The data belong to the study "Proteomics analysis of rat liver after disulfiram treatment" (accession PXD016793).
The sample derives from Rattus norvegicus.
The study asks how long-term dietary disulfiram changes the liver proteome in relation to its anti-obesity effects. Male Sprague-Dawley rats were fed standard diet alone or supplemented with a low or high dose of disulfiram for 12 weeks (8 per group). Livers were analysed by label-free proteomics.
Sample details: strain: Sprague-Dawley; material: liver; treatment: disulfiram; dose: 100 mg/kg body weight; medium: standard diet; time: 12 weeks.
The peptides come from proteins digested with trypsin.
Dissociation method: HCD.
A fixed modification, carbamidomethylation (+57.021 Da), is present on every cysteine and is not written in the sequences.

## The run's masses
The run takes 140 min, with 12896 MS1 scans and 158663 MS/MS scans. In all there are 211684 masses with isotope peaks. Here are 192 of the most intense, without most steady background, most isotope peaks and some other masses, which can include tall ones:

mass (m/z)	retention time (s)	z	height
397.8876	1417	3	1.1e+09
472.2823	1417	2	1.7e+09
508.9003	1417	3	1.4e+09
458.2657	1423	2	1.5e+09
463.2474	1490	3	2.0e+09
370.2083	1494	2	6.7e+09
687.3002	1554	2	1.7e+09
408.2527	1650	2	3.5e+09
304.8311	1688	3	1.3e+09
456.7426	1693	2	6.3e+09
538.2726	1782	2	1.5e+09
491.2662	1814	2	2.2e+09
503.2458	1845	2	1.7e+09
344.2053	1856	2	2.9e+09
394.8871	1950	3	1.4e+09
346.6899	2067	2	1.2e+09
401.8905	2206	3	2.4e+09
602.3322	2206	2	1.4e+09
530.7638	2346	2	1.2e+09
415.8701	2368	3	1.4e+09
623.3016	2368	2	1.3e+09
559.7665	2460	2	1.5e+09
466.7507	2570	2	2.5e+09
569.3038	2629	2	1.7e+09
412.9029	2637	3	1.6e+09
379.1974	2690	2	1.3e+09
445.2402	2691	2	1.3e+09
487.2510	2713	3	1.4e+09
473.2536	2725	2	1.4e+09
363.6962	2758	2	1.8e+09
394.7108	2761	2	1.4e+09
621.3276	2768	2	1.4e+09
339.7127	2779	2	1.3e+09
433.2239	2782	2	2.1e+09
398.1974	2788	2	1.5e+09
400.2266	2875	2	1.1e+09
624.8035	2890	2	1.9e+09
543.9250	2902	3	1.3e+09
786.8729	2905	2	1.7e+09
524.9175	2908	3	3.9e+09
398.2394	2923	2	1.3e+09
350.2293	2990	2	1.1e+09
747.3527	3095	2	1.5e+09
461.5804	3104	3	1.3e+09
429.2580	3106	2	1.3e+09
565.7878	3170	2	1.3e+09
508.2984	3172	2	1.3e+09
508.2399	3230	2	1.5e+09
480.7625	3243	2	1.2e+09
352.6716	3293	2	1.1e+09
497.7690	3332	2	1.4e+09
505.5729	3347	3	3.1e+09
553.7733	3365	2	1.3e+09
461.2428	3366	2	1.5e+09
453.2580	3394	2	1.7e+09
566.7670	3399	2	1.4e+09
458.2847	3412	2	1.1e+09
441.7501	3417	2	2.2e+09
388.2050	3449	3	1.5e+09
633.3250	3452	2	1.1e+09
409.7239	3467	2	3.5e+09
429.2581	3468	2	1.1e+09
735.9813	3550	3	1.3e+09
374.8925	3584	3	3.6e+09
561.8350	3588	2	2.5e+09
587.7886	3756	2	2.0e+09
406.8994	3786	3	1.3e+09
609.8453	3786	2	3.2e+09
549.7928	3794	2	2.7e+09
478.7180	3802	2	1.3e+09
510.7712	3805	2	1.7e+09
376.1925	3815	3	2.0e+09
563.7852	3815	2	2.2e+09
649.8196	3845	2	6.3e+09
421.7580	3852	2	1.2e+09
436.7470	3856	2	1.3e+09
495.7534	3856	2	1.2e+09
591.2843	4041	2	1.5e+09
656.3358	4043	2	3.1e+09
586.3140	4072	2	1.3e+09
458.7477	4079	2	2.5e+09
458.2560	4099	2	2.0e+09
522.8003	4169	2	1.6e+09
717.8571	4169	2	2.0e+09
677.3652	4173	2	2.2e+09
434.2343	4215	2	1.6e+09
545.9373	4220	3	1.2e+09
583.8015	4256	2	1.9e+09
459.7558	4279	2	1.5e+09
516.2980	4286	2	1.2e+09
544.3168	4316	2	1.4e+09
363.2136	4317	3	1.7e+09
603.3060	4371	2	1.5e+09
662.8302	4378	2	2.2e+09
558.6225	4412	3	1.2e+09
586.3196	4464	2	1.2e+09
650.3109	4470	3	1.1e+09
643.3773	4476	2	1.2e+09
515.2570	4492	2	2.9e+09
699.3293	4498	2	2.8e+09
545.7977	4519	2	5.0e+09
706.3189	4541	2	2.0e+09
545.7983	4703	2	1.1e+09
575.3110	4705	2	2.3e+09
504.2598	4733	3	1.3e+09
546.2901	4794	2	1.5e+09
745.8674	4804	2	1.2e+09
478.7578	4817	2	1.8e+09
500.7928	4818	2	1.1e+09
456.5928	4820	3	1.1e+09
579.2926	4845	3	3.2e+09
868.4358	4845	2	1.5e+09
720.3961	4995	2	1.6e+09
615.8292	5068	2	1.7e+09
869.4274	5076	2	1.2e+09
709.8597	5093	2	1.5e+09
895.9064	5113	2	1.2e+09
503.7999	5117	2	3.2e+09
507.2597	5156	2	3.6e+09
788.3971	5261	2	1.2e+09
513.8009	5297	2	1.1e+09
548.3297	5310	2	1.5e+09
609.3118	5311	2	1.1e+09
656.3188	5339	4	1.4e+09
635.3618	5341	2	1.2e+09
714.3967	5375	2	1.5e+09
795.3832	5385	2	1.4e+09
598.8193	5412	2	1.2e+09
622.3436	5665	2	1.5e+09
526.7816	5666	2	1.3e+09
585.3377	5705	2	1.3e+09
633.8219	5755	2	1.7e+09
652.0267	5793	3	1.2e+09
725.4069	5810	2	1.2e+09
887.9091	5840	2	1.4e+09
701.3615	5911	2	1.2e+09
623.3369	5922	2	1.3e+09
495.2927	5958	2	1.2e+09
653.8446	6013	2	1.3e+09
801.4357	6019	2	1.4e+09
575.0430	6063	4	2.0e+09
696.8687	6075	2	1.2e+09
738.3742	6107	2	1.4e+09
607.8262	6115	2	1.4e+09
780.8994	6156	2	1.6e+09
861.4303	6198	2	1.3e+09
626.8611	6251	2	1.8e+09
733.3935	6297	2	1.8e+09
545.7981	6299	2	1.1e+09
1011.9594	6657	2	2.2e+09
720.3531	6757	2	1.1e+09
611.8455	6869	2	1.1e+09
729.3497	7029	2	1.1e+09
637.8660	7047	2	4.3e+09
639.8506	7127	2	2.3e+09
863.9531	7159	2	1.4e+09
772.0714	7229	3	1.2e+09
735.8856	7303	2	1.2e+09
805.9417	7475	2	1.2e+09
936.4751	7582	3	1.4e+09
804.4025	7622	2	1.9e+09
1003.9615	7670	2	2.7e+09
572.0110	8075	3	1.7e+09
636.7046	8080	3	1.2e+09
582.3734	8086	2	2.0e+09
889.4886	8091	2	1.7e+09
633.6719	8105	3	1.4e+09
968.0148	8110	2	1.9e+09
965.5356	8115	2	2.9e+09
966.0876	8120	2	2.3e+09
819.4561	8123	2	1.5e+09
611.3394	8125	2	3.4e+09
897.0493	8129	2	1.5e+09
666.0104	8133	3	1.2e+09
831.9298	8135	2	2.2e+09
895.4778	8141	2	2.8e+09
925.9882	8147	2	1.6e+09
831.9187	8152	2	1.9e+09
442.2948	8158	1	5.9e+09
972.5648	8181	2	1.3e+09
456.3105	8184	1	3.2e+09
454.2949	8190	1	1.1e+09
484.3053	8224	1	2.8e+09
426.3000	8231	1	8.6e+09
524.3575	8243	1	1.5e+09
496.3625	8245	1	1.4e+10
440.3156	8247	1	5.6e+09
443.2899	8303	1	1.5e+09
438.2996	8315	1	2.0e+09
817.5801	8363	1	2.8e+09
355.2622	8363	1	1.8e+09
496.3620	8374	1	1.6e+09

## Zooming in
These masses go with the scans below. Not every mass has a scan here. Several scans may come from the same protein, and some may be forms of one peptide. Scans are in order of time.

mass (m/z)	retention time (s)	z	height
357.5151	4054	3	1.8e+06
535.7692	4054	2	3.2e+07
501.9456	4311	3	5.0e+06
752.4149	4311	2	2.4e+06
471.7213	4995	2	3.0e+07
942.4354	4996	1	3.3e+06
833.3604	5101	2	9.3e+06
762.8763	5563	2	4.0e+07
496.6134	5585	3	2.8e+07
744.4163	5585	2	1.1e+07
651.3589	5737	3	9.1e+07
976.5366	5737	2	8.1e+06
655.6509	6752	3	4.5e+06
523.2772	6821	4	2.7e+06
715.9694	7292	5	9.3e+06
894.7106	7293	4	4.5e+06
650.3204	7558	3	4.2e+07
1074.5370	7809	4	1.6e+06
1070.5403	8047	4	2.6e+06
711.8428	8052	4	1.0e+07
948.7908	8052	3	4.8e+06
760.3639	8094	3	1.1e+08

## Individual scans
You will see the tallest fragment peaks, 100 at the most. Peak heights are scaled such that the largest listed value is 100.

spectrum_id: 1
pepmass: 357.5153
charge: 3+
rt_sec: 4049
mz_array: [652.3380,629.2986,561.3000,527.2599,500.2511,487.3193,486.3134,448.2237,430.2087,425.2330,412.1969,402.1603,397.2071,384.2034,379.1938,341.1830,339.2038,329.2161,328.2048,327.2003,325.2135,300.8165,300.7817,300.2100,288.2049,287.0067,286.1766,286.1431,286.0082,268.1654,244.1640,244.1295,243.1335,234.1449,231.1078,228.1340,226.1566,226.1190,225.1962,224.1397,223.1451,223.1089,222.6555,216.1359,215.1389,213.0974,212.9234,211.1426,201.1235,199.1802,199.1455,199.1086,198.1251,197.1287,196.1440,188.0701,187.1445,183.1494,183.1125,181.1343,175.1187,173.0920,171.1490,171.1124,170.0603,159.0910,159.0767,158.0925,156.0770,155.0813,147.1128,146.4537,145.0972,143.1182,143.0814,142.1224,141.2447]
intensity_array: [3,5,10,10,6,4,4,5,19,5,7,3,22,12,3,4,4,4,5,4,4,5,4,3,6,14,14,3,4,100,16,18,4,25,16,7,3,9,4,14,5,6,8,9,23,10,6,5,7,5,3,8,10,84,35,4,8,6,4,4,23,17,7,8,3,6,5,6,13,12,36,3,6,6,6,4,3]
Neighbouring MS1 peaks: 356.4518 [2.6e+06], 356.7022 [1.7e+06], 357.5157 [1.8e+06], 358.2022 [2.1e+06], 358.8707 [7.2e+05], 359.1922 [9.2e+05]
Call: KWDPFYSK 98%
Source protein: UDP-glucuronosyltransferase 2B15 (Ugt2b15, P36511)
Annotated peaks:
| m/z | ion |
|---|---|
| 147.11 | y1+ |
| 158.09 | b2++ |
| 159.09 | imm(W) |
| 199.11 | y3++ |
| 216.14 | y2-H2O+ |
| 234.14 | y2+ |
| 379.19 | y3-H2O+ |
| 397.21 | y3+ |
| 412.20 | b3-H2O+ |
| 430.21 | b3+ |
| 527.26 | b4+ |

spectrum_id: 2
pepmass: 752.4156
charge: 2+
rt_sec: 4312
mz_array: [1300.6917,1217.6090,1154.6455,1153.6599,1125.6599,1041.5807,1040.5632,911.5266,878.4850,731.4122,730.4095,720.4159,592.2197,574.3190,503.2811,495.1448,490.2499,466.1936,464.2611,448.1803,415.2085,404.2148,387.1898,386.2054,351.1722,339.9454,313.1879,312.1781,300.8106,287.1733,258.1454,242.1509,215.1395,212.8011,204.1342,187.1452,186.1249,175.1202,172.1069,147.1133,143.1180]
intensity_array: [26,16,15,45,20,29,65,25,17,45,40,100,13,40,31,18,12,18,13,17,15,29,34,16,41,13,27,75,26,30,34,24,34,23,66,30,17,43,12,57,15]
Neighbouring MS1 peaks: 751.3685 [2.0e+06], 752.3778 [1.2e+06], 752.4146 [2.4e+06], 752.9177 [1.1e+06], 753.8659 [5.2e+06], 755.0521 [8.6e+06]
Call: TLGRPTTLAEIM(+15.99)GK 90%
Source protein: UDP-glucuronosyltransferase 2B15 (Ugt2b15, P36511)
Annotated peaks:
| m/z | ion |
|---|---|
| 147.11 | y1+ |
| 186.12 | y2-H2O+ |
| 187.15 | a2+ |
| 204.13 | y2+ |
| 215.14 | b2+ |
| 287.17 | y3-CH4SO+ |
| 351.17 | y3+ |
| 464.26 | y4+ |
| 720.42 | parent-CH4SO++ |
| 911.53 | b9+ |
| 1040.56 | b10+ |
| 1125.66 | a11+ |
| 1153.66 | b11+ |
| 1300.69 | b12+ |

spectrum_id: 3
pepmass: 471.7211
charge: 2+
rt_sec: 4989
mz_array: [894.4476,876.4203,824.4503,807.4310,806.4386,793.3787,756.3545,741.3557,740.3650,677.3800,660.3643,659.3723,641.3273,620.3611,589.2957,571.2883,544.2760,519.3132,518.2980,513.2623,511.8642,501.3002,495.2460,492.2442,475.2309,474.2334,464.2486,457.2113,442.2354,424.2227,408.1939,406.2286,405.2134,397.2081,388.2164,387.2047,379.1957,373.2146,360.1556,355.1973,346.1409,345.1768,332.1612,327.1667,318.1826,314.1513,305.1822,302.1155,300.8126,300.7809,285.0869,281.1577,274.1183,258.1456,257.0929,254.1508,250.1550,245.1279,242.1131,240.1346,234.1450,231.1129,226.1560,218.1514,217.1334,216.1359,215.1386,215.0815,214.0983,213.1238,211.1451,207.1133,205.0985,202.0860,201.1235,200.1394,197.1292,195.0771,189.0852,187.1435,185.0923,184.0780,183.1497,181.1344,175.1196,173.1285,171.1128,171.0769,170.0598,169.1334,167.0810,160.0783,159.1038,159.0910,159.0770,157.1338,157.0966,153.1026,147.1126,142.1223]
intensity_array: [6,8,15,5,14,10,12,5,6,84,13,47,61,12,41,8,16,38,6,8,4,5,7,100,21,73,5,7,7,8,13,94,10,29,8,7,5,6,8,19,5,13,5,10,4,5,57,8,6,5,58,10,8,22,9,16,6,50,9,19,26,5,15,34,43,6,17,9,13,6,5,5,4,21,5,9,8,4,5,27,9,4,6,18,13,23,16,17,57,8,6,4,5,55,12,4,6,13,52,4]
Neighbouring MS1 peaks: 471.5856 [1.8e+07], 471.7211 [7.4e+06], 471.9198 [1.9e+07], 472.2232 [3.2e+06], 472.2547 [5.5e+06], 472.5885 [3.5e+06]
Against scan 1, this peptide measures about 128.10 Da lighter. The peaks in common include scan 1's y1+, y2+ and y3+. Moved by the same mass: scan 1's b3+ to 302.12 (b2+ here).
Call: WDPFYSK 99%
Source protein: UDP-glucuronosyltransferase 2B15 (Ugt2b15, P36511)
Annotated peaks:
| m/z | ion |
|---|---|
| 147.11 | y1+ |
| 159.09 | imm(W) |
| 216.14 | y2-H2O+ |
| 234.15 | y2+ |
| 274.12 | a2+ |
| 302.12 | b2+ |
| 379.20 | y3-H2O+ |
| 397.21 | y3+ |
| 544.28 | y4+ |
| 641.33 | y5+ |
| 756.35 | y6+ |

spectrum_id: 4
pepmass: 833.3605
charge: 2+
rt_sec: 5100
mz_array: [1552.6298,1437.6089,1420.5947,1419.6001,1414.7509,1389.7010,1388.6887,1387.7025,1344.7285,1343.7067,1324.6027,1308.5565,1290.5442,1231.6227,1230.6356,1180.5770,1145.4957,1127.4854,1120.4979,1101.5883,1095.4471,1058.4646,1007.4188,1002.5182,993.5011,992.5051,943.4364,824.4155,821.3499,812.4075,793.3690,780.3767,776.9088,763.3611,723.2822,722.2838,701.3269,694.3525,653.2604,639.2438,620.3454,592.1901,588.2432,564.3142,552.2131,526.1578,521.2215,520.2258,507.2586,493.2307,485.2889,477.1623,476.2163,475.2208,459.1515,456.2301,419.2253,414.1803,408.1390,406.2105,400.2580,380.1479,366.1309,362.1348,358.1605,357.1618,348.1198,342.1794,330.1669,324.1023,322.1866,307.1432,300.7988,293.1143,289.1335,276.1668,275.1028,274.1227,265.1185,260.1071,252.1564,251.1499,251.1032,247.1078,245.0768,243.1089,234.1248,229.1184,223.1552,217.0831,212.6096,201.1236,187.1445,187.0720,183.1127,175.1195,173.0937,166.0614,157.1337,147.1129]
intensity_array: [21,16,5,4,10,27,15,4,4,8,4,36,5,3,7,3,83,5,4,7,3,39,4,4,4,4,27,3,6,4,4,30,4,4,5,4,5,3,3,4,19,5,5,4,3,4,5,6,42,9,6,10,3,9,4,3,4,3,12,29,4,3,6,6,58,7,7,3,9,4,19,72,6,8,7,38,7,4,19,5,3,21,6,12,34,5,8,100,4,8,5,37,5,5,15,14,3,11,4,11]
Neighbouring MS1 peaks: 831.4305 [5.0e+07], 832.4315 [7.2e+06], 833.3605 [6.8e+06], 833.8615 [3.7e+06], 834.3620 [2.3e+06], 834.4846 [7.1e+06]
Call: IDEYSDYCLTVCK 99%
Source protein: UDP-glucuronosyltransferase 2B15 (Ugt2b15, P36511)
Annotated peaks:
| m/z | ion |
|---|---|
| 147.11 | y1+ |
| 201.12 | a2+ |
| 217.08 | int. DE-CO |
| 229.12 | b2+ |
| 245.08 | int. DE |
| 251.10 | int. YS |
| 260.11 | int. VC |
| 265.12 | int. EY-CO |
| 274.12 | int. CL |
| 275.10 | int. EY-H2O |
| 289.13 | y2-H2O+ |
| 293.11 | int. EY |
| 307.14 | y2+ |
| 324.10 | int. YC |
| 330.17 | a3+ |
| 348.12 | int. YSD-H2O |
| 358.16 | b3+ |
| 362.13 | int. EYS-H2O |
| 366.13 | int. YSD |
| 380.15 | int. EYS |
| 406.21 | y3+ |
| 408.14 | int. DEY |
| 493.23 | a4+ |
| 507.26 | y4+ |
| 521.22 | b4+ |
| 526.16 | int. SDYC |
| 552.21 | int. DYCL |
| 620.35 | y5+ |
| 723.28 | b6+ |
| 780.38 | y6+ |
| 943.44 | y7+ |
| 1058.46 | y8+ |
| 1127.49 | y9-H2O+ |
| 1145.50 | y9+ |
| 1290.54 | y10-H2O+ |
| 1308.56 | y10+ |
| 1419.60 | y11-H2O+ |
| 1420.59 | y11-H2O+ isotope |
| 1437.61 | y11+ |
| 1552.63 | y12+ |

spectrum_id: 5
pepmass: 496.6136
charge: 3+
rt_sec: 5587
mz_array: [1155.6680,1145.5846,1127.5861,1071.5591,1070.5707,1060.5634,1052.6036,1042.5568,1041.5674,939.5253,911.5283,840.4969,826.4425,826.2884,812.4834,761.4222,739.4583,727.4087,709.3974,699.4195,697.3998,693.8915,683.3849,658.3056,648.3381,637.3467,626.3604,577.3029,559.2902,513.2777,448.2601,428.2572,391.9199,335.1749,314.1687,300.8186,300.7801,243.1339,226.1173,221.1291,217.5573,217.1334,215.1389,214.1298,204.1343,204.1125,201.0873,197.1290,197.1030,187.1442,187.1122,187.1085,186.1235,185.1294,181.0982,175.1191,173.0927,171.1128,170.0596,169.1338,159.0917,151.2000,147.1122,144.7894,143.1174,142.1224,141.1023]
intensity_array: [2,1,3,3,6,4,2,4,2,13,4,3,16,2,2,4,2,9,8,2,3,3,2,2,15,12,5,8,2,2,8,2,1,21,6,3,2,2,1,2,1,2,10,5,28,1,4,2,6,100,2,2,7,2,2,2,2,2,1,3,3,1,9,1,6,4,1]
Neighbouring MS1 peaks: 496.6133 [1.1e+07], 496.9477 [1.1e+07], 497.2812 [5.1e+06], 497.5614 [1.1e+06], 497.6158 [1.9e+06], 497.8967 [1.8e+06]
Compared with scan 2, the neutral mass is about 16.00 Da lighter. Shared peaks include that scan's b2+, b9+, y1+ and y2+. Moved by the same mass: that scan's y3+ to 335.17, y4+ to 448.26.
Call: TLGRPTTLAEIMGK 99%
Source protein: UDP-glucuronosyltransferase 2B15 (Ugt2b15, P36511)
Annotated peaks:
| m/z | ion |
|---|---|
| 143.12 | int. LG-CO |
| 147.11 | y1+ |
| 171.11 | int. LG |
| 173.09 | int. AE-CO |
| 185.13 | int. LA |
| 186.12 | y2-H2O+ |
| 187.11 | y2-NH3+ |
| 187.14 | a2+ |
| 197.13 | b2-H2O+ |
| 201.09 | int. AE |
| 204.13 | y2+ |
| 214.13 | int. GR |
| 215.14 | b2+ |
| 243.13 | int. EI |
| 314.17 | int. LAE |
| 335.17 | y3+ |
| 428.26 | b4+ |
| 448.26 | y4+ |
| 559.29 | y5-H2O+ |
| 577.30 | y5+ |
| 626.36 | b6+ |
| 637.35 | y12++ |
| 648.34 | y6+ |
| 693.89 | y13++ |
| 709.40 | b7-H2O+ |
| 727.41 | b7+ |
| 761.42 | y7+ |
| 840.50 | b8+ |
| 911.53 | b9+ |
| 1042.56 | y10-H2O+ |
| 1060.56 | y10+ |

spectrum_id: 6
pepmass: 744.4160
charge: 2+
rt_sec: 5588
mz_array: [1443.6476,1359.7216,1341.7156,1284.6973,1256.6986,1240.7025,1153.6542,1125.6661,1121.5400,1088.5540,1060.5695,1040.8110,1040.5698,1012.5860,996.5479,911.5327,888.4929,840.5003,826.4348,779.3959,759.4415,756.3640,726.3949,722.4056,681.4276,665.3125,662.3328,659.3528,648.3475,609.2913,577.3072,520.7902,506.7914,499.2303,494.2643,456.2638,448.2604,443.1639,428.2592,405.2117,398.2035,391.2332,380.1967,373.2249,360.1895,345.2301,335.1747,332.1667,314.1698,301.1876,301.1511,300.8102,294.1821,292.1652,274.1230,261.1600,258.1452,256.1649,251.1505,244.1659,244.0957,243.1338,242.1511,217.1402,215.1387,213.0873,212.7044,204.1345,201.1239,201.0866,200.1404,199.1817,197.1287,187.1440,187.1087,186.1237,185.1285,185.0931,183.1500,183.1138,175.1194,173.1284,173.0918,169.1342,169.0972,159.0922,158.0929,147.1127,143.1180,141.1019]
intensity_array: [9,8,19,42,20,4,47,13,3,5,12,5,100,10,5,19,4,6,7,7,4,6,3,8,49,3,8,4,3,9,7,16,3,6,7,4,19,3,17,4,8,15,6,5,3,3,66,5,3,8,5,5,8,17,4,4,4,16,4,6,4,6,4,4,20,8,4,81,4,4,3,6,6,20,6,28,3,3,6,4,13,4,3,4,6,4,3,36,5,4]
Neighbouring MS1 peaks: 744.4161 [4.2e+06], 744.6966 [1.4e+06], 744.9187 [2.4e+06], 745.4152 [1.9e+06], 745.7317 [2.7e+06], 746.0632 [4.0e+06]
The same neutral mass as scan 5, at another charge and at about the same time. The peaks in common include scan 5's b9+, y1+, y2+, y3+, y4+, y5+, y6+ and y10+.
Call: TLGRPTTLAEIMGK 99%
Source protein: UDP-glucuronosyltransferase 2B15 (Ugt2b15, P36511)
Annotated peaks:
| m/z | ion |
|---|---|
| 147.11 | y1+ |
| 173.09 | int. AE-CO |
| 185.13 | int. LA |
| 186.12 | y2-H2O+ |
| 187.11 | y2-NH3+ |
| 187.14 | a2+ |
| 197.13 | b2-H2O+ |
| 201.09 | int. AE |
| 204.13 | y2+ |
| 215.14 | b2+ |
| 243.13 | int. EI |
| 244.17 | a3+ |
| 314.17 | int. LAE |
| 335.17 | y3+ |
| 428.26 | b4+ |
| 448.26 | y4+ |
| 456.26 | b9++ |
| 520.79 | b10++ |
| 577.31 | y5+ |
| 648.35 | y6+ |
| 840.50 | b8+ |
| 911.53 | b9+ |
| 1040.57 | b10+ |
| 1060.57 | y10+ |
| 1125.67 | a11+ |
| 1153.65 | b11+ |
| 1256.70 | a12+ |
| 1284.70 | b12+ |
| 1341.72 | b13+ |

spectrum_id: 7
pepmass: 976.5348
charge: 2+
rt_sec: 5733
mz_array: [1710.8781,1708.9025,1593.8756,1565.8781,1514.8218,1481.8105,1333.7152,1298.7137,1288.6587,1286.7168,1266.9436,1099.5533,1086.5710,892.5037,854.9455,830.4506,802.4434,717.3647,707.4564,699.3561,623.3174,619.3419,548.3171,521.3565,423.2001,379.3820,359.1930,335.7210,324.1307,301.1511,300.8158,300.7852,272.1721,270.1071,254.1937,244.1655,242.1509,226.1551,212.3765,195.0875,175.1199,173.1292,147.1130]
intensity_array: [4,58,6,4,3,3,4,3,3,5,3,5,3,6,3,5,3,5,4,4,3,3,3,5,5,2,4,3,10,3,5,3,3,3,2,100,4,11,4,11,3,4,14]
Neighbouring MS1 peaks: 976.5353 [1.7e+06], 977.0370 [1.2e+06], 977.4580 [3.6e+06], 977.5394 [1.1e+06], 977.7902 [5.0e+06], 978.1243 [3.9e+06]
Call: GHEVTVLRPSASVFLDPK 99%
Source protein: a variant or close relative of UDP-glucuronosyltransferase 2B15 (Ugt2b15, P36511)
Annotated peaks:
| m/z | ion |
|---|---|
| 147.11 | y1+ |
| 195.09 | b2+ |
| 226.16 | y2-H2O+ |
| 244.17 | y2+ |
| 324.13 | b3+ |
| 359.19 | y3+ |
| 423.20 | b4+ |
| 619.34 | y5+ |
| 623.32 | b6+ |
| 892.50 | b8+ |
| 1333.72 | b13+ |
| 1565.88 | a15+ |
| 1593.88 | b15+ |
| 1708.90 | b16+ |

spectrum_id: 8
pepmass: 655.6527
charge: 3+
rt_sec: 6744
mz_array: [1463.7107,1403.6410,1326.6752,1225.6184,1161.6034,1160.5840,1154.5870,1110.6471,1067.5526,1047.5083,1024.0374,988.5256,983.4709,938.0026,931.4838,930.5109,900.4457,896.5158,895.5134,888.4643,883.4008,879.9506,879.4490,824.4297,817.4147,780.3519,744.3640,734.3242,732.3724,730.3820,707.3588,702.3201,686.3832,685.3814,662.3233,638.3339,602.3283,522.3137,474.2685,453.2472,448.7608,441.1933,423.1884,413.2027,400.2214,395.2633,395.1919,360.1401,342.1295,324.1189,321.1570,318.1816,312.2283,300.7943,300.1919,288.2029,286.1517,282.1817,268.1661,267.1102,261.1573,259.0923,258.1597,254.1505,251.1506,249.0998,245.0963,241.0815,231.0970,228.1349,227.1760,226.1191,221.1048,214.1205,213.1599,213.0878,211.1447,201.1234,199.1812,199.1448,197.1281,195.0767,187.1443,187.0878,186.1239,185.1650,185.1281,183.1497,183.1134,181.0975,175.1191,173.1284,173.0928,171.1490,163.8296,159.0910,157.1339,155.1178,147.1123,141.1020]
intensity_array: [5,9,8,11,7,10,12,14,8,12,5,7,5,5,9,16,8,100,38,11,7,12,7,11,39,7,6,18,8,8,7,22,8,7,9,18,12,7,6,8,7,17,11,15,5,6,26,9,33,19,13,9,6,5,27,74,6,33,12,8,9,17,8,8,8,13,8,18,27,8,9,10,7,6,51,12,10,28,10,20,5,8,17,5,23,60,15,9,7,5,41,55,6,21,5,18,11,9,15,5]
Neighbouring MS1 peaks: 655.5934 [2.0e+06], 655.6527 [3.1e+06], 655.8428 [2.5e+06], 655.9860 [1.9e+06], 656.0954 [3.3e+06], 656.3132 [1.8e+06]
Call: VLVWPM(+15.99)EYSHWM(+15.99)NIK 75%; VLVWPM(+15.99)EYSHWM(+15.99)NLK 15%
These differ only by I and L, which have the same mass.
Source protein: UDP-glucuronosyltransferase 2B15 (Ugt2b15, P36511)
Annotated peaks for the first candidate:
| m/z | ion |
|---|---|
| 147.11 | y1+ |
| 159.09 | imm(W) |
| 185.17 | a2+ |
| 213.16 | b2+ |
| 312.23 | b3+ |
| 702.32 | y11-CH4SO++ |
| 707.36 | y5+ |
| 734.32 | y11++ |
| 1403.64 | y11-CH4SO+ |
Probable co-eluting peptide: EETVLATVQALHTASHLSQQADLR (4+, m/z 655.34): y1+ 175.12, b2+ 259.09, y2+ 288.20, b3+ 360.14, y4+ 474.27, y5+ 602.33, y6+ 730.38, y7+ 817.41, y10+ 1154.59, y12+ 1326.68

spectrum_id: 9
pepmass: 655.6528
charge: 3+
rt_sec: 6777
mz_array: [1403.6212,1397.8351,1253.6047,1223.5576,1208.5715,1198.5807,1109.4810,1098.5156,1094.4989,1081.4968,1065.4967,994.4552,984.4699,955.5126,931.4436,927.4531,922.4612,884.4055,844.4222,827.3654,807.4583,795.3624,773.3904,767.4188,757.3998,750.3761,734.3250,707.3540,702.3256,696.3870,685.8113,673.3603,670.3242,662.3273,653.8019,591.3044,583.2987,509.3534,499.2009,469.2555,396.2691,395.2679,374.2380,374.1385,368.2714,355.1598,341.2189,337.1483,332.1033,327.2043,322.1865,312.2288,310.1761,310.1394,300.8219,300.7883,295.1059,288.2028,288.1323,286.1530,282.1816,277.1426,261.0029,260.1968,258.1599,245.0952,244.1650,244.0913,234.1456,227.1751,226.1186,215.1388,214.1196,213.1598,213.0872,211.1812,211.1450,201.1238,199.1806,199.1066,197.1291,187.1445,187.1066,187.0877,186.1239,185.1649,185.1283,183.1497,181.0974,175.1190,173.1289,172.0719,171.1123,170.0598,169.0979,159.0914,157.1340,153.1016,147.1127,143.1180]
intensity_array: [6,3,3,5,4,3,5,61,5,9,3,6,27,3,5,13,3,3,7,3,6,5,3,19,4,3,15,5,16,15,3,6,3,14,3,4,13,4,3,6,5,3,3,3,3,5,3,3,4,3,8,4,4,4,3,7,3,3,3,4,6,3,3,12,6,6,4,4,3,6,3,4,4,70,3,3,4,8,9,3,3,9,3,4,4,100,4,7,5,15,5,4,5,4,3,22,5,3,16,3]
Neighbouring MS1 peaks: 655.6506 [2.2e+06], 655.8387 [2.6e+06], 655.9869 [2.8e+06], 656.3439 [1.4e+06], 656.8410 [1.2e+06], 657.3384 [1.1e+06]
Call: VLVWPM(+15.99)EYSHWM(+15.99)NIK 85%; VLVWPM(+15.99)EYSHWM(+15.99)NLK 15%
These differ only by I and L, which have the same mass.
Source protein: UDP-glucuronosyltransferase 2B15 (Ugt2b15, P36511)
Annotated peaks for the first candidate:
| m/z | ion |
|---|---|
| 147.11 | y1+ |
| 159.09 | imm(W) |
| 185.16 | a2+ |
| 213.16 | b2+ |
| 260.20 | y2+ |
| 312.23 | b3+ |
| 374.14 | int. PM(+15.99)E |
| 374.24 | y3+ |
| 702.33 | y11-CH4SO++ |
| 707.35 | y5+ |
| 734.33 | y11++ |
| 795.36 | y12-CH4SO++ |
| 827.37 | y12++ |
| 844.42 | y6+ |
| 931.44 | y7+ |
| 1094.50 | y8+ |
| 1223.56 | y9+ |
Probable co-eluting peptide: LVNGCALNFFR (2+, m/z 655.84): y1+ 175.12, y2+ 322.19, b3+ 327.20, y3+ 469.26, y4+ 583.30, y5+ 696.39, y6+ 767.42, y7+ 927.45, y8+ 984.47, y9+ 1098.52

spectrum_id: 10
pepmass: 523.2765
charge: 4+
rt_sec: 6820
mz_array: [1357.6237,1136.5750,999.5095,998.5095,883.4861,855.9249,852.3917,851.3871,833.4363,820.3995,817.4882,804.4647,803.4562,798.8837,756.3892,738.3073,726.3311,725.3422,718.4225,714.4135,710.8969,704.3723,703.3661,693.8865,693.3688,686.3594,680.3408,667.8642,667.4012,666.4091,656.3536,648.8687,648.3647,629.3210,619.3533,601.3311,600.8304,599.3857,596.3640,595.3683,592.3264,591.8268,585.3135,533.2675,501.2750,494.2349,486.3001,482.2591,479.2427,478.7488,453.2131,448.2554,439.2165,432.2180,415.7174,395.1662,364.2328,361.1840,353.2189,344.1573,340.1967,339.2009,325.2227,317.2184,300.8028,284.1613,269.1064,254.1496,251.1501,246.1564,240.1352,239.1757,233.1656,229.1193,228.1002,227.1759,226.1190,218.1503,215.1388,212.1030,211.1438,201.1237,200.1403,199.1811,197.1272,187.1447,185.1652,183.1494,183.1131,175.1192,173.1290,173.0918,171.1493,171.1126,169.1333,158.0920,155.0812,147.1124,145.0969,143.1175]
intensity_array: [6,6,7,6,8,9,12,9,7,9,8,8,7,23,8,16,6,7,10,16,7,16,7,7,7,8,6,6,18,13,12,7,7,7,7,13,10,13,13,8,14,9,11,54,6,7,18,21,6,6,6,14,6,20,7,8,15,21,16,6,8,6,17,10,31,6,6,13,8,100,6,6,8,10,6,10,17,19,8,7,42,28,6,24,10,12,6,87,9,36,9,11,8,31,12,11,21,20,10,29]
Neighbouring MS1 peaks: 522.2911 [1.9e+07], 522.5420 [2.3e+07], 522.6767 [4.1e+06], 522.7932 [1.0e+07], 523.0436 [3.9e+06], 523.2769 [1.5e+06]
Call: IGIPLFGEQHDNIAHMVAK 99%
Source protein: a variant or close relative of UDP-glucuronosyltransferase 2B15 (Ugt2b15, P36511)
Annotated peaks:
| m/z | ion |
|---|---|
| 143.12 | a2+ |
| 147.11 | y1+ |
| 171.11 | b2+ |
| 200.14 | y2-H2O+ |
| 201.12 | y2-NH3+ |
| 218.15 | y2+ |
| 317.22 | y3+ |
| 448.26 | y4+ |
| 585.31 | y5+ |
| 656.35 | y6+ |
| 725.34 | y13++ |
| 798.88 | y14++ |
| 883.49 | y8+ |
| 998.51 | y9+ |
| 999.51 | y9+ isotope |

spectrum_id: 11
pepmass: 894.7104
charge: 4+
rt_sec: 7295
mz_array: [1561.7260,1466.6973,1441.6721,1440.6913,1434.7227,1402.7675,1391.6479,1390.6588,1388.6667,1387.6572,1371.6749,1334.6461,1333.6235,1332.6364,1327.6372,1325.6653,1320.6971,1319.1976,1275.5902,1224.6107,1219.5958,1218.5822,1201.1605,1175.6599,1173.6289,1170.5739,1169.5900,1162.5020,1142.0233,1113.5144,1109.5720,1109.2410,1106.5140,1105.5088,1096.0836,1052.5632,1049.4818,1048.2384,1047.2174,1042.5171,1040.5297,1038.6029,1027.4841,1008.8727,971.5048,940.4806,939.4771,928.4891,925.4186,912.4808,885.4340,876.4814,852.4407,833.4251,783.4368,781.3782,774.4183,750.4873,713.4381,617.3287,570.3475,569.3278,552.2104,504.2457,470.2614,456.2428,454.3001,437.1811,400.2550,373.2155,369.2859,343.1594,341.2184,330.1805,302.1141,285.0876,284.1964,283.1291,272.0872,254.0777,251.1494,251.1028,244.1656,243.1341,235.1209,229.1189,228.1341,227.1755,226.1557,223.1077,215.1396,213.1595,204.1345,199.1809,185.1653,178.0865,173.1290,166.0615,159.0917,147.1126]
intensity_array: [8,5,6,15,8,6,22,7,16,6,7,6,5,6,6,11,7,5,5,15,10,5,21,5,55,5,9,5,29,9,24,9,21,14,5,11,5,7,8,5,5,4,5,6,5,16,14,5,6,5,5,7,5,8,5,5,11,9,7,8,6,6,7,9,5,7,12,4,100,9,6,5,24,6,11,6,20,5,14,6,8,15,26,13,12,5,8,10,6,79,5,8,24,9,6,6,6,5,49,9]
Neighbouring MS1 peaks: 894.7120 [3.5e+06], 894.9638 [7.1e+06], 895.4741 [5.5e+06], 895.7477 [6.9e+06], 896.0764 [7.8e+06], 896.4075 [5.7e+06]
Call: SYWDLEFPHPISPNVDYIGGLHCKPAKPLPK 90%
Source protein: UDP-glucuronosyltransferase 2B15 (Ugt2b15, P36511)
Annotated peaks:
| m/z | ion |
|---|---|
| 147.11 | y1+ |
| 159.09 | imm(W) |
| 223.11 | a2+ |
| 226.16 | y2-H2O+ |
| 228.13 | int. IGG |
| 244.17 | y2+ |
| 251.10 | b2+ |
| 341.22 | int. IGGL |
| 437.18 | b3+ |
| 454.30 | y4+ |
| 552.21 | b4+ |
| 750.49 | y7+ |
| 1008.87 | y27+++ |
| 1038.60 | y9+ |
| 1047.22 | y28+++ |
| 1052.56 | y19++ |
| 1096.08 | y20++ |
| 1109.24 | y29+++ |
| 1109.57 | y29+++ isotope |
| 1175.66 | y10+ |
| 1201.16 | y22++ |
Probable co-eluting peptide: ILGLGDLGCNGM(+15.99)GIPVGK (2+, m/z 893.96): y2+ 204.13, b2+ 227.18, b3+ 284.20, y4+ 400.26, b6+ 569.33, y8+ 774.42, y11+ 1105.51, y13+ 1333.62

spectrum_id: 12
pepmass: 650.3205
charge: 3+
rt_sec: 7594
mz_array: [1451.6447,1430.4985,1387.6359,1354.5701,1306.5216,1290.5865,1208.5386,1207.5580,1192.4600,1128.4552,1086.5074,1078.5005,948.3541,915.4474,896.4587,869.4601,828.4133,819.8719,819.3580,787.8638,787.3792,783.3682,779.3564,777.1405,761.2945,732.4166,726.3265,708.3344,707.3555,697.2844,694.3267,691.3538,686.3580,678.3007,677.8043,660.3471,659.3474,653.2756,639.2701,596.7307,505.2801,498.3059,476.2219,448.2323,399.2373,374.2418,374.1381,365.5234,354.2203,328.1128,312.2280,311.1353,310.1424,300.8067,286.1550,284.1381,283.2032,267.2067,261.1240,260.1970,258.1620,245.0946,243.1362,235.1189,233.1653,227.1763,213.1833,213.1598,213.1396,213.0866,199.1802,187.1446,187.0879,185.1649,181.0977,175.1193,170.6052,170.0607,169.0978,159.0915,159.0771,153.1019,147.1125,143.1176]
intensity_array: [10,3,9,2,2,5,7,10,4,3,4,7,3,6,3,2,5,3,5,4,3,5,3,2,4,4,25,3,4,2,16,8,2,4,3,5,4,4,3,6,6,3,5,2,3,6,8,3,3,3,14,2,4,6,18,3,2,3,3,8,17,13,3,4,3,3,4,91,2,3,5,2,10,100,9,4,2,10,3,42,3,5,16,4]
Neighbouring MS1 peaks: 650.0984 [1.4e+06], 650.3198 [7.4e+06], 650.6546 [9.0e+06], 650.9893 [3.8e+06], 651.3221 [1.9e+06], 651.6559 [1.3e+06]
Compared with scan 9, the neutral mass is about 16.00 Da lighter. Shared peaks include scan 9's b2+, b3+, y1+, y2+ and y3+. Shifted by that mass: that scan's y5+ to 691.35, y6+ to 828.41, y7+ to 915.45, y8+ to 1078.50, y9+ to 1207.56.
Call: VLVWPM(+15.99)EYSHWMNIK 85%; VLVWPM(+15.99)EYSHWMNLK 15%
These differ only by I and L, which have the same mass.
Source protein: UDP-glucuronosyltransferase 2B15 (Ugt2b15, P36511)
Annotated peaks for the first candidate:
| m/z | ion |
|---|---|
| 147.11 | y1+ |
| 159.09 | imm(W) |
| 185.16 | a2+ |
| 213.16 | b2+ |
| 245.09 | int. PM(+15.99) |
| 258.16 | int. VW-CO |
| 260.20 | y2+ |
| 284.14 | int. WP |
| 286.16 | int. VW |
| 312.23 | b3+ |
| 374.14 | int. PM(+15.99)E |
| 374.24 | y3+ |
| 399.24 | int. LVW |
| 498.31 | b4+ |
| 505.28 | y4+ |
| 677.80 | y10++ |
| 678.30 | y10++ isotope |
| 691.35 | y5+ |
| 694.33 | y11-CH4SO++ |
| 726.33 | y11++ |
| 761.29 | int. PM(+15.99)EYSH |
| 779.36 | b12-H2O++ |
| 819.36 | y12++ |
| 828.41 | y6+ |
| 915.45 | y7+ |
| 1078.50 | y8+ |
| 1207.56 | y9+ |
| 1290.59 | y10-CH4SO+ |
| 1354.57 | y10+ |
| 1451.64 | y11+ |

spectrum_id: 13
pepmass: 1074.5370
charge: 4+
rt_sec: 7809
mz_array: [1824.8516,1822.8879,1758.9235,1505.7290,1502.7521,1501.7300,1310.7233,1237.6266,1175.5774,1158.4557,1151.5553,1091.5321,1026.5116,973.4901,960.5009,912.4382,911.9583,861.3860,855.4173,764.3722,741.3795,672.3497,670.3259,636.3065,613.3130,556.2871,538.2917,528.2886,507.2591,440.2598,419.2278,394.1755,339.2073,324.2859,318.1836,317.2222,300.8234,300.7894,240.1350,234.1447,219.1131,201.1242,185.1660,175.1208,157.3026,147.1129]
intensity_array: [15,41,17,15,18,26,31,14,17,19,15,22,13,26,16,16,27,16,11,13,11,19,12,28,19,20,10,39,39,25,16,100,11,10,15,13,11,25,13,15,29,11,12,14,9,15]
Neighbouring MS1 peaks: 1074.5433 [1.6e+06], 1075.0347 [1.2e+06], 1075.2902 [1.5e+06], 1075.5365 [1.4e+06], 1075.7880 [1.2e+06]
Call: AFVTHGGANGIYEAIHHGIPM(+15.99)IGIPLFGEQHDNIAHM(+15.99)VAK 35%
Source protein: a variant or close relative of UDP-glucuronosyltransferase 2B15 (Ugt2b15, P36511), if the peptide is right
Annotated peaks:
| m/z | ion |
|---|---|
| 147.11 | y1+ |
| 201.12 | y2-NH3+ |
| 219.11 | b2+ |
| 317.22 | y3+ |
| 318.18 | b3+ |
| 419.23 | b4+ |
| 528.29 | int. PM(+15.99)IGI |
| 556.29 | b5+ |
| 613.31 | b6+ |
| 670.33 | b7+ |
| 672.35 | y6+ |
| 741.38 | b8+ |
| 855.42 | b9+ |
| 911.96 | y16++ |
| 912.44 | b10+ |
| 973.49 | b19++ |
| 1151.56 | y10+ |
| 1175.58 | y21++ |
| 1501.73 | b15+ |
| 1822.89 | y16+ |

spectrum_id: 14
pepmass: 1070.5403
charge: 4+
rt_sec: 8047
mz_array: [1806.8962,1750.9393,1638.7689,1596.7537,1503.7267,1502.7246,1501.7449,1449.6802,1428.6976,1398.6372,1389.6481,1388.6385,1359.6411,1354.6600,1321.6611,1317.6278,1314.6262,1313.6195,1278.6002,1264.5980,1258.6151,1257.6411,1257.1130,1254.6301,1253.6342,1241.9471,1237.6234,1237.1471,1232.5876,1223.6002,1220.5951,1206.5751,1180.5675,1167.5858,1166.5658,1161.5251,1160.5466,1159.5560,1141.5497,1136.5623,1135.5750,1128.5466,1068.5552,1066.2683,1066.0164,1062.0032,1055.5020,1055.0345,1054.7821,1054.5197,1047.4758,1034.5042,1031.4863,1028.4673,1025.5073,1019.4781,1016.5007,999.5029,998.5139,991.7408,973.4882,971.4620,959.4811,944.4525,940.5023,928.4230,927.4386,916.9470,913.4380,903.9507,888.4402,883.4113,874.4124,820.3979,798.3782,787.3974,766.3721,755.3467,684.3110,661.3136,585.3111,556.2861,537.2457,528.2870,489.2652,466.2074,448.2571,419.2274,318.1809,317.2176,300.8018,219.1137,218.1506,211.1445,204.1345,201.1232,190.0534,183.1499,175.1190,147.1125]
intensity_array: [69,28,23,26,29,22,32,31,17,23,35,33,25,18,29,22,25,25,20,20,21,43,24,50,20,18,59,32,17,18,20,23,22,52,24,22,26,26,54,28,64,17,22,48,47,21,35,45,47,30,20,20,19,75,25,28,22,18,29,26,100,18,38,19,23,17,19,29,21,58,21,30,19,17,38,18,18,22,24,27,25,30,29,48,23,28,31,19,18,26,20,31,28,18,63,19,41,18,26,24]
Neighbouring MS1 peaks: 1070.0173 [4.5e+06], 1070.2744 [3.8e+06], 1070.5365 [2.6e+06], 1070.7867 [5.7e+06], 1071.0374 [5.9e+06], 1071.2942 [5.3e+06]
Compared with scan 10, the neutral mass is about 2189.06 Da heavier. The peaks in common include that scan's y1+, y2+, y3+, y4+, y5+ and y9+.
Call: AFVTHGGANGIYEAIHHGIPM(+15.99)IGIPLFGEQHDNIAHMVAK 99%
Source protein: a variant or close relative of UDP-glucuronosyltransferase 2B15 (Ugt2b15, P36511)
Annotated peaks:
| m/z | ion |
|---|---|
| 147.11 | y1+ |
| 201.12 | y2-NH3+ |
| 218.15 | y2+ |
| 219.11 | b2+ |
| 317.22 | y3+ |
| 318.18 | b3+ |
| 419.23 | b4+ |
| 448.26 | y4+ |
| 528.29 | int. PM(+15.99)IGI |
| 556.29 | b5+ |
| 585.31 | y5+ |
| 787.40 | b23+++ |
| 888.44 | b17++ |
| 903.95 | y16++ |
| 916.95 | b18++ |
| 973.49 | b19++ |
| 998.51 | y9+ |
| 1025.51 | b11+ |
| 1066.02 | parent-H2O++++ |
| 1066.27 | parent-NH3++++ |
| 1135.58 | y10+ |
| 1167.59 | y21++ |
| 1180.57 | b23++ |
| 1237.15 | b24++ |
| 1241.95 | y35+++ |
| 1317.63 | b13+ |
| 1321.66 | b37+++ |
| 1354.66 | b38+++ |
| 1388.64 | b14+ |
| 1389.65 | b14+ isotope |
| 1449.68 | y13+ |
| 1501.74 | b15+ |
| 1596.75 | y14+ |
| 1806.90 | y16+ |

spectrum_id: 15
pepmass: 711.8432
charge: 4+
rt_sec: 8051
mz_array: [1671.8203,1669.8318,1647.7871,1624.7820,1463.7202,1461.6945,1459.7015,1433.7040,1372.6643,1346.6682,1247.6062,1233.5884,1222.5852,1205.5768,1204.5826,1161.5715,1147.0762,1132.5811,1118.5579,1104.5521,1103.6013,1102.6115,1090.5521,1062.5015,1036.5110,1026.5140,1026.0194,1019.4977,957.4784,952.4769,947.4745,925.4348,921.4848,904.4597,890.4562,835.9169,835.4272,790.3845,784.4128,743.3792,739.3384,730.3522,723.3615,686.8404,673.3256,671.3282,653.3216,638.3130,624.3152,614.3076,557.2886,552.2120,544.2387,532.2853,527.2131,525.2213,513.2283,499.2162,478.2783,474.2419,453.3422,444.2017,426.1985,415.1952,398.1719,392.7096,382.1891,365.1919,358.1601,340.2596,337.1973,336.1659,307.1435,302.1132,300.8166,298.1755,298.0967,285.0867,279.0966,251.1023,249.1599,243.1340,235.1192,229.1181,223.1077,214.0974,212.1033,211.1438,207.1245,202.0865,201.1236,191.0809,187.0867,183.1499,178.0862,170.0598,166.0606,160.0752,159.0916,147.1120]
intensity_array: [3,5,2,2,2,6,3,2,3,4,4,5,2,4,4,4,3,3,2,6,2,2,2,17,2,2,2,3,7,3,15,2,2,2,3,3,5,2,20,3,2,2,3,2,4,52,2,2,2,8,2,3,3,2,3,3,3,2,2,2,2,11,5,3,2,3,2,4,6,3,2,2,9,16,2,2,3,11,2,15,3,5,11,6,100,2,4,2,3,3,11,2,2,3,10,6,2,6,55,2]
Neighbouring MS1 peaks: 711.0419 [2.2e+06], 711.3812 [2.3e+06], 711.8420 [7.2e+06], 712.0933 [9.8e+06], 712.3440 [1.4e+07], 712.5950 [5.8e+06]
Compared with scan 11, this peptide measures about 731.47 Da lighter. Recurring here: scan 11's b2+, b4+ and y1+. Moved by the same mass, divided by the ion's charge: scan 11's y10+ to 444.20 (y3+ here), y19++ to 686.84 (y12++ here), y20++ to 730.35 (y13++ here), y22++ to 835.43 (y15++ here).
Call: SYWDLEFPHPISPNVDYIGGLHCK 99%
Source protein: UDP-glucuronosyltransferase 2B15 (Ugt2b15, P36511)
Annotated peaks:
| m/z | ion |
|---|---|
| 147.11 | y1+ |
| 159.09 | imm(W) |
| 183.15 | int. PI-CO |
| 201.12 | int. IS |
| 207.12 | int. PH-CO |
| 211.14 | int. PI |
| 212.10 | int. PN |
| 223.11 | a2+ |
| 229.12 | int. DL |
| 235.12 | int. PH |
| 243.13 | int. LE |
| 251.10 | b2+ |
| 279.10 | int. DY |
| 298.10 | int. HC |
| 298.18 | int. PIS |
| 302.11 | int. WD |
| 307.14 | y2+ |
| 336.17 | y6++ |
| 358.16 | int. DLE |
| 365.19 | int. GGLH |
| 382.19 | int. FPH |
| 392.71 | y7++ |
| 415.20 | int. WDL |
| 426.20 | int. PNVD |
| 444.20 | y3+ |
| 474.24 | y8++ |
| 532.29 | int. PHPIS |
| 544.24 | int. WDLE |
| 552.21 | b4+ |
| 557.29 | y4+ |
| 614.31 | y5+ |
| 638.31 | y11++ |
| 671.33 | y6+ |
| 686.84 | y12++ |
| 730.35 | y13++ |
| 784.41 | y7+ |
| 835.43 | y15++ |
| 947.47 | y8+ |
| 952.48 | y17++ |
| 1026.02 | y18++ |
| 1026.51 | y18++ isotope |
| 1062.50 | y9+ |
| 1147.08 | y20++ |
| 1161.57 | y10+ |
| 1204.58 | y21++ |
| 1372.66 | y12+ |
| 1459.70 | y13+ |
| 1669.83 | y15+ |

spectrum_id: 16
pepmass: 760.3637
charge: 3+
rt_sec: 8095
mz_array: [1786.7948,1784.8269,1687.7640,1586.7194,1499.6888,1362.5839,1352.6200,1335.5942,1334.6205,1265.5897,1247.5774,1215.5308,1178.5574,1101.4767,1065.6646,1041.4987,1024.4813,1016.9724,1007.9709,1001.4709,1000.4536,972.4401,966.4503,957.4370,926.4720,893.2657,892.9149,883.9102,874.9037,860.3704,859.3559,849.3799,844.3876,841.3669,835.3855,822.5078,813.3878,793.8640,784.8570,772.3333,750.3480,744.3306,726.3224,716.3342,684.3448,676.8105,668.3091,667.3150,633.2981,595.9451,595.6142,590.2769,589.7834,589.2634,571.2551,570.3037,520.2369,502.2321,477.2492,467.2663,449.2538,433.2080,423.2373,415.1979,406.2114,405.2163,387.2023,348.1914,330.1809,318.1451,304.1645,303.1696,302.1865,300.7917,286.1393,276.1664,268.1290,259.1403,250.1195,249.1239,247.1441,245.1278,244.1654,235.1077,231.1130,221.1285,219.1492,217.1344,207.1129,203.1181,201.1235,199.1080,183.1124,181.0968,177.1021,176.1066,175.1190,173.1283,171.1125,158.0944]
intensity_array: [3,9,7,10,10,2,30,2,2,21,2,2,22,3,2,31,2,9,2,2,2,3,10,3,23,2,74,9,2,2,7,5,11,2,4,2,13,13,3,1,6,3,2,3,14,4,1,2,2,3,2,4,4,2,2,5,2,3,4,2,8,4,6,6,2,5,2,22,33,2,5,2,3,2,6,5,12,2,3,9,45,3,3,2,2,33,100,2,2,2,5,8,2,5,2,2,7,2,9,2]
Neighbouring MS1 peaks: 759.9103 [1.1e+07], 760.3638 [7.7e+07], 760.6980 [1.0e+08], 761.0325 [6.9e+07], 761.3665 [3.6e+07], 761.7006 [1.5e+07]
Call: FVTFPTSFSSHDLENFFTR 99%
Source protein: UDP-glucuronosyltransferase 2B15 (Ugt2b15, P36511)
Annotated peaks:
| m/z | ion |
|---|---|
| 158.09 | y1-NH3+ |
| 171.11 | int. PT-CO |
| 173.13 | int. VT-CO |
| 175.12 | y1+ |
| 181.10 | int. PT-H2O |
| 183.11 | int. VT-H2O |
| 199.11 | int. PT |
| 201.12 | int. VT |
| 203.12 | y3-H2O++ |
| 207.11 | int. SF-CO |
| 217.13 | int. FP-CO |
| 219.15 | a2+ |
| 221.13 | int. TF-CO |
| 231.11 | int. TF-H2O |
| 235.11 | int. SF |
| 245.13 | int. FP |
| 247.14 | b2+ |
| 249.12 | int. TF |
| 259.14 | y2-NH3+ |
| 268.13 | int. PTS-H2O |
| 276.17 | y2+ |
| 286.14 | int. PTS |
| 330.18 | b3-H2O+ |
| 348.19 | b3+ |
| 406.21 | y3-NH3+ |
| 423.24 | y3+ |
| 433.21 | int. FPTS |
| 477.25 | b4-H2O+ |
| 520.24 | int. PTSFS |
| 570.30 | y4+ |
| 589.78 | y9++ |
| 633.30 | y10++ |
| 667.32 | y5-NH3+ |
| 668.31 | b12-H2O++ |
| 676.81 | y11++ |
| 684.34 | y5+ |
| 750.35 | y12++ |
| 784.86 | y13-H2O++ |
| 793.86 | y13++ |
| 813.39 | y6+ |
| 835.39 | y14-H2O++ |
| 844.39 | y14++ |
| 883.91 | y15-H2O++ |
| 892.91 | y15++ |
| 926.47 | y7+ |
| 957.44 | y16-H2O++ |
| 966.45 | y16++ |
| 1007.97 | y17-H2O++ |
| 1016.97 | y17++ |
| 1024.48 | y8-NH3+ |
| 1041.50 | y8+ |
| 1178.56 | y9+ |
| 1247.58 | y10-H2O+ |
| 1265.59 | y10+ |
| 1334.62 | y11-H2O+ |
| 1335.59 | b12-H2O+ |
| 1352.62 | y11+ |
| 1499.69 | y12+ |
| 1586.72 | y13+ |
| 1687.76 | y14+ |
| 1784.83 | y15+ |

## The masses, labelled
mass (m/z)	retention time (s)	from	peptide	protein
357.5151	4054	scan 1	KWDPFYSK	Ugt2b15
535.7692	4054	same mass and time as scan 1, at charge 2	KWDPFYSK	Ugt2b15
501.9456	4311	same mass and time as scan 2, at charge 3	TLGRPTTLAEIM(+15.99)GK	Ugt2b15
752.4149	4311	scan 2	TLGRPTTLAEIM(+15.99)GK	Ugt2b15
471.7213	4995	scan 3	WDPFYSK	Ugt2b15
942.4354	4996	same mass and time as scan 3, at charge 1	WDPFYSK	Ugt2b15
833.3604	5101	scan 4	IDEYSDYCLTVCK	Ugt2b15
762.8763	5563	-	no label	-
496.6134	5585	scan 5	TLGRPTTLAEIMGK	Ugt2b15
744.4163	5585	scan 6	TLGRPTTLAEIMGK	Ugt2b15
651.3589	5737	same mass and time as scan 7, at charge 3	GHEVTVLRPSASVFLDPK	a variant or close relative of Ugt2b15
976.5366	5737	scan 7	GHEVTVLRPSASVFLDPK	a variant or close relative of Ugt2b15
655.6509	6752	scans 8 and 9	VLVWPM(+15.99)EYSHWM(+15.99)NIK	Ugt2b15
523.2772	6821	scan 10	IGIPLFGEQHDNIAHMVAK	a variant or close relative of Ugt2b15
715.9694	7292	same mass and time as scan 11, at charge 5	SYWDLEFPHPISPNVDYIGGLHCKPAKPLPK	Ugt2b15
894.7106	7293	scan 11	SYWDLEFPHPISPNVDYIGGLHCKPAKPLPK	Ugt2b15
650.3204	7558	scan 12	VLVWPM(+15.99)EYSHWMNIK	Ugt2b15
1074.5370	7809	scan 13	AFVTHGGANGIYEAIHHGIPM(+15.99)IGIPLFGEQHDNIAHM(+15.99)VAK (only a guess)	a variant or close relative of Ugt2b15, if the peptide is right
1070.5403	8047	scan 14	AFVTHGGANGIYEAIHHGIPM(+15.99)IGIPLFGEQHDNIAHMVAK	a variant or close relative of Ugt2b15
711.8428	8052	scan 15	SYWDLEFPHPISPNVDYIGGLHCK	Ugt2b15
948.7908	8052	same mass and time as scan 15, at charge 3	SYWDLEFPHPISPNVDYIGGLHCK	Ugt2b15
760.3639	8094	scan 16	FVTFPTSFSSHDLENFFTR	Ugt2b15

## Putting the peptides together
- Scans 1, 2, 3, 4, 5, 6, 7, 8, 9, 10, 11, 12, 14, 15 and 16: 11 peptides of UDP-glucuronosyltransferase 2B15 (Ugt2b15, P36511) or of its close relatives. Scan 13 may belong here too.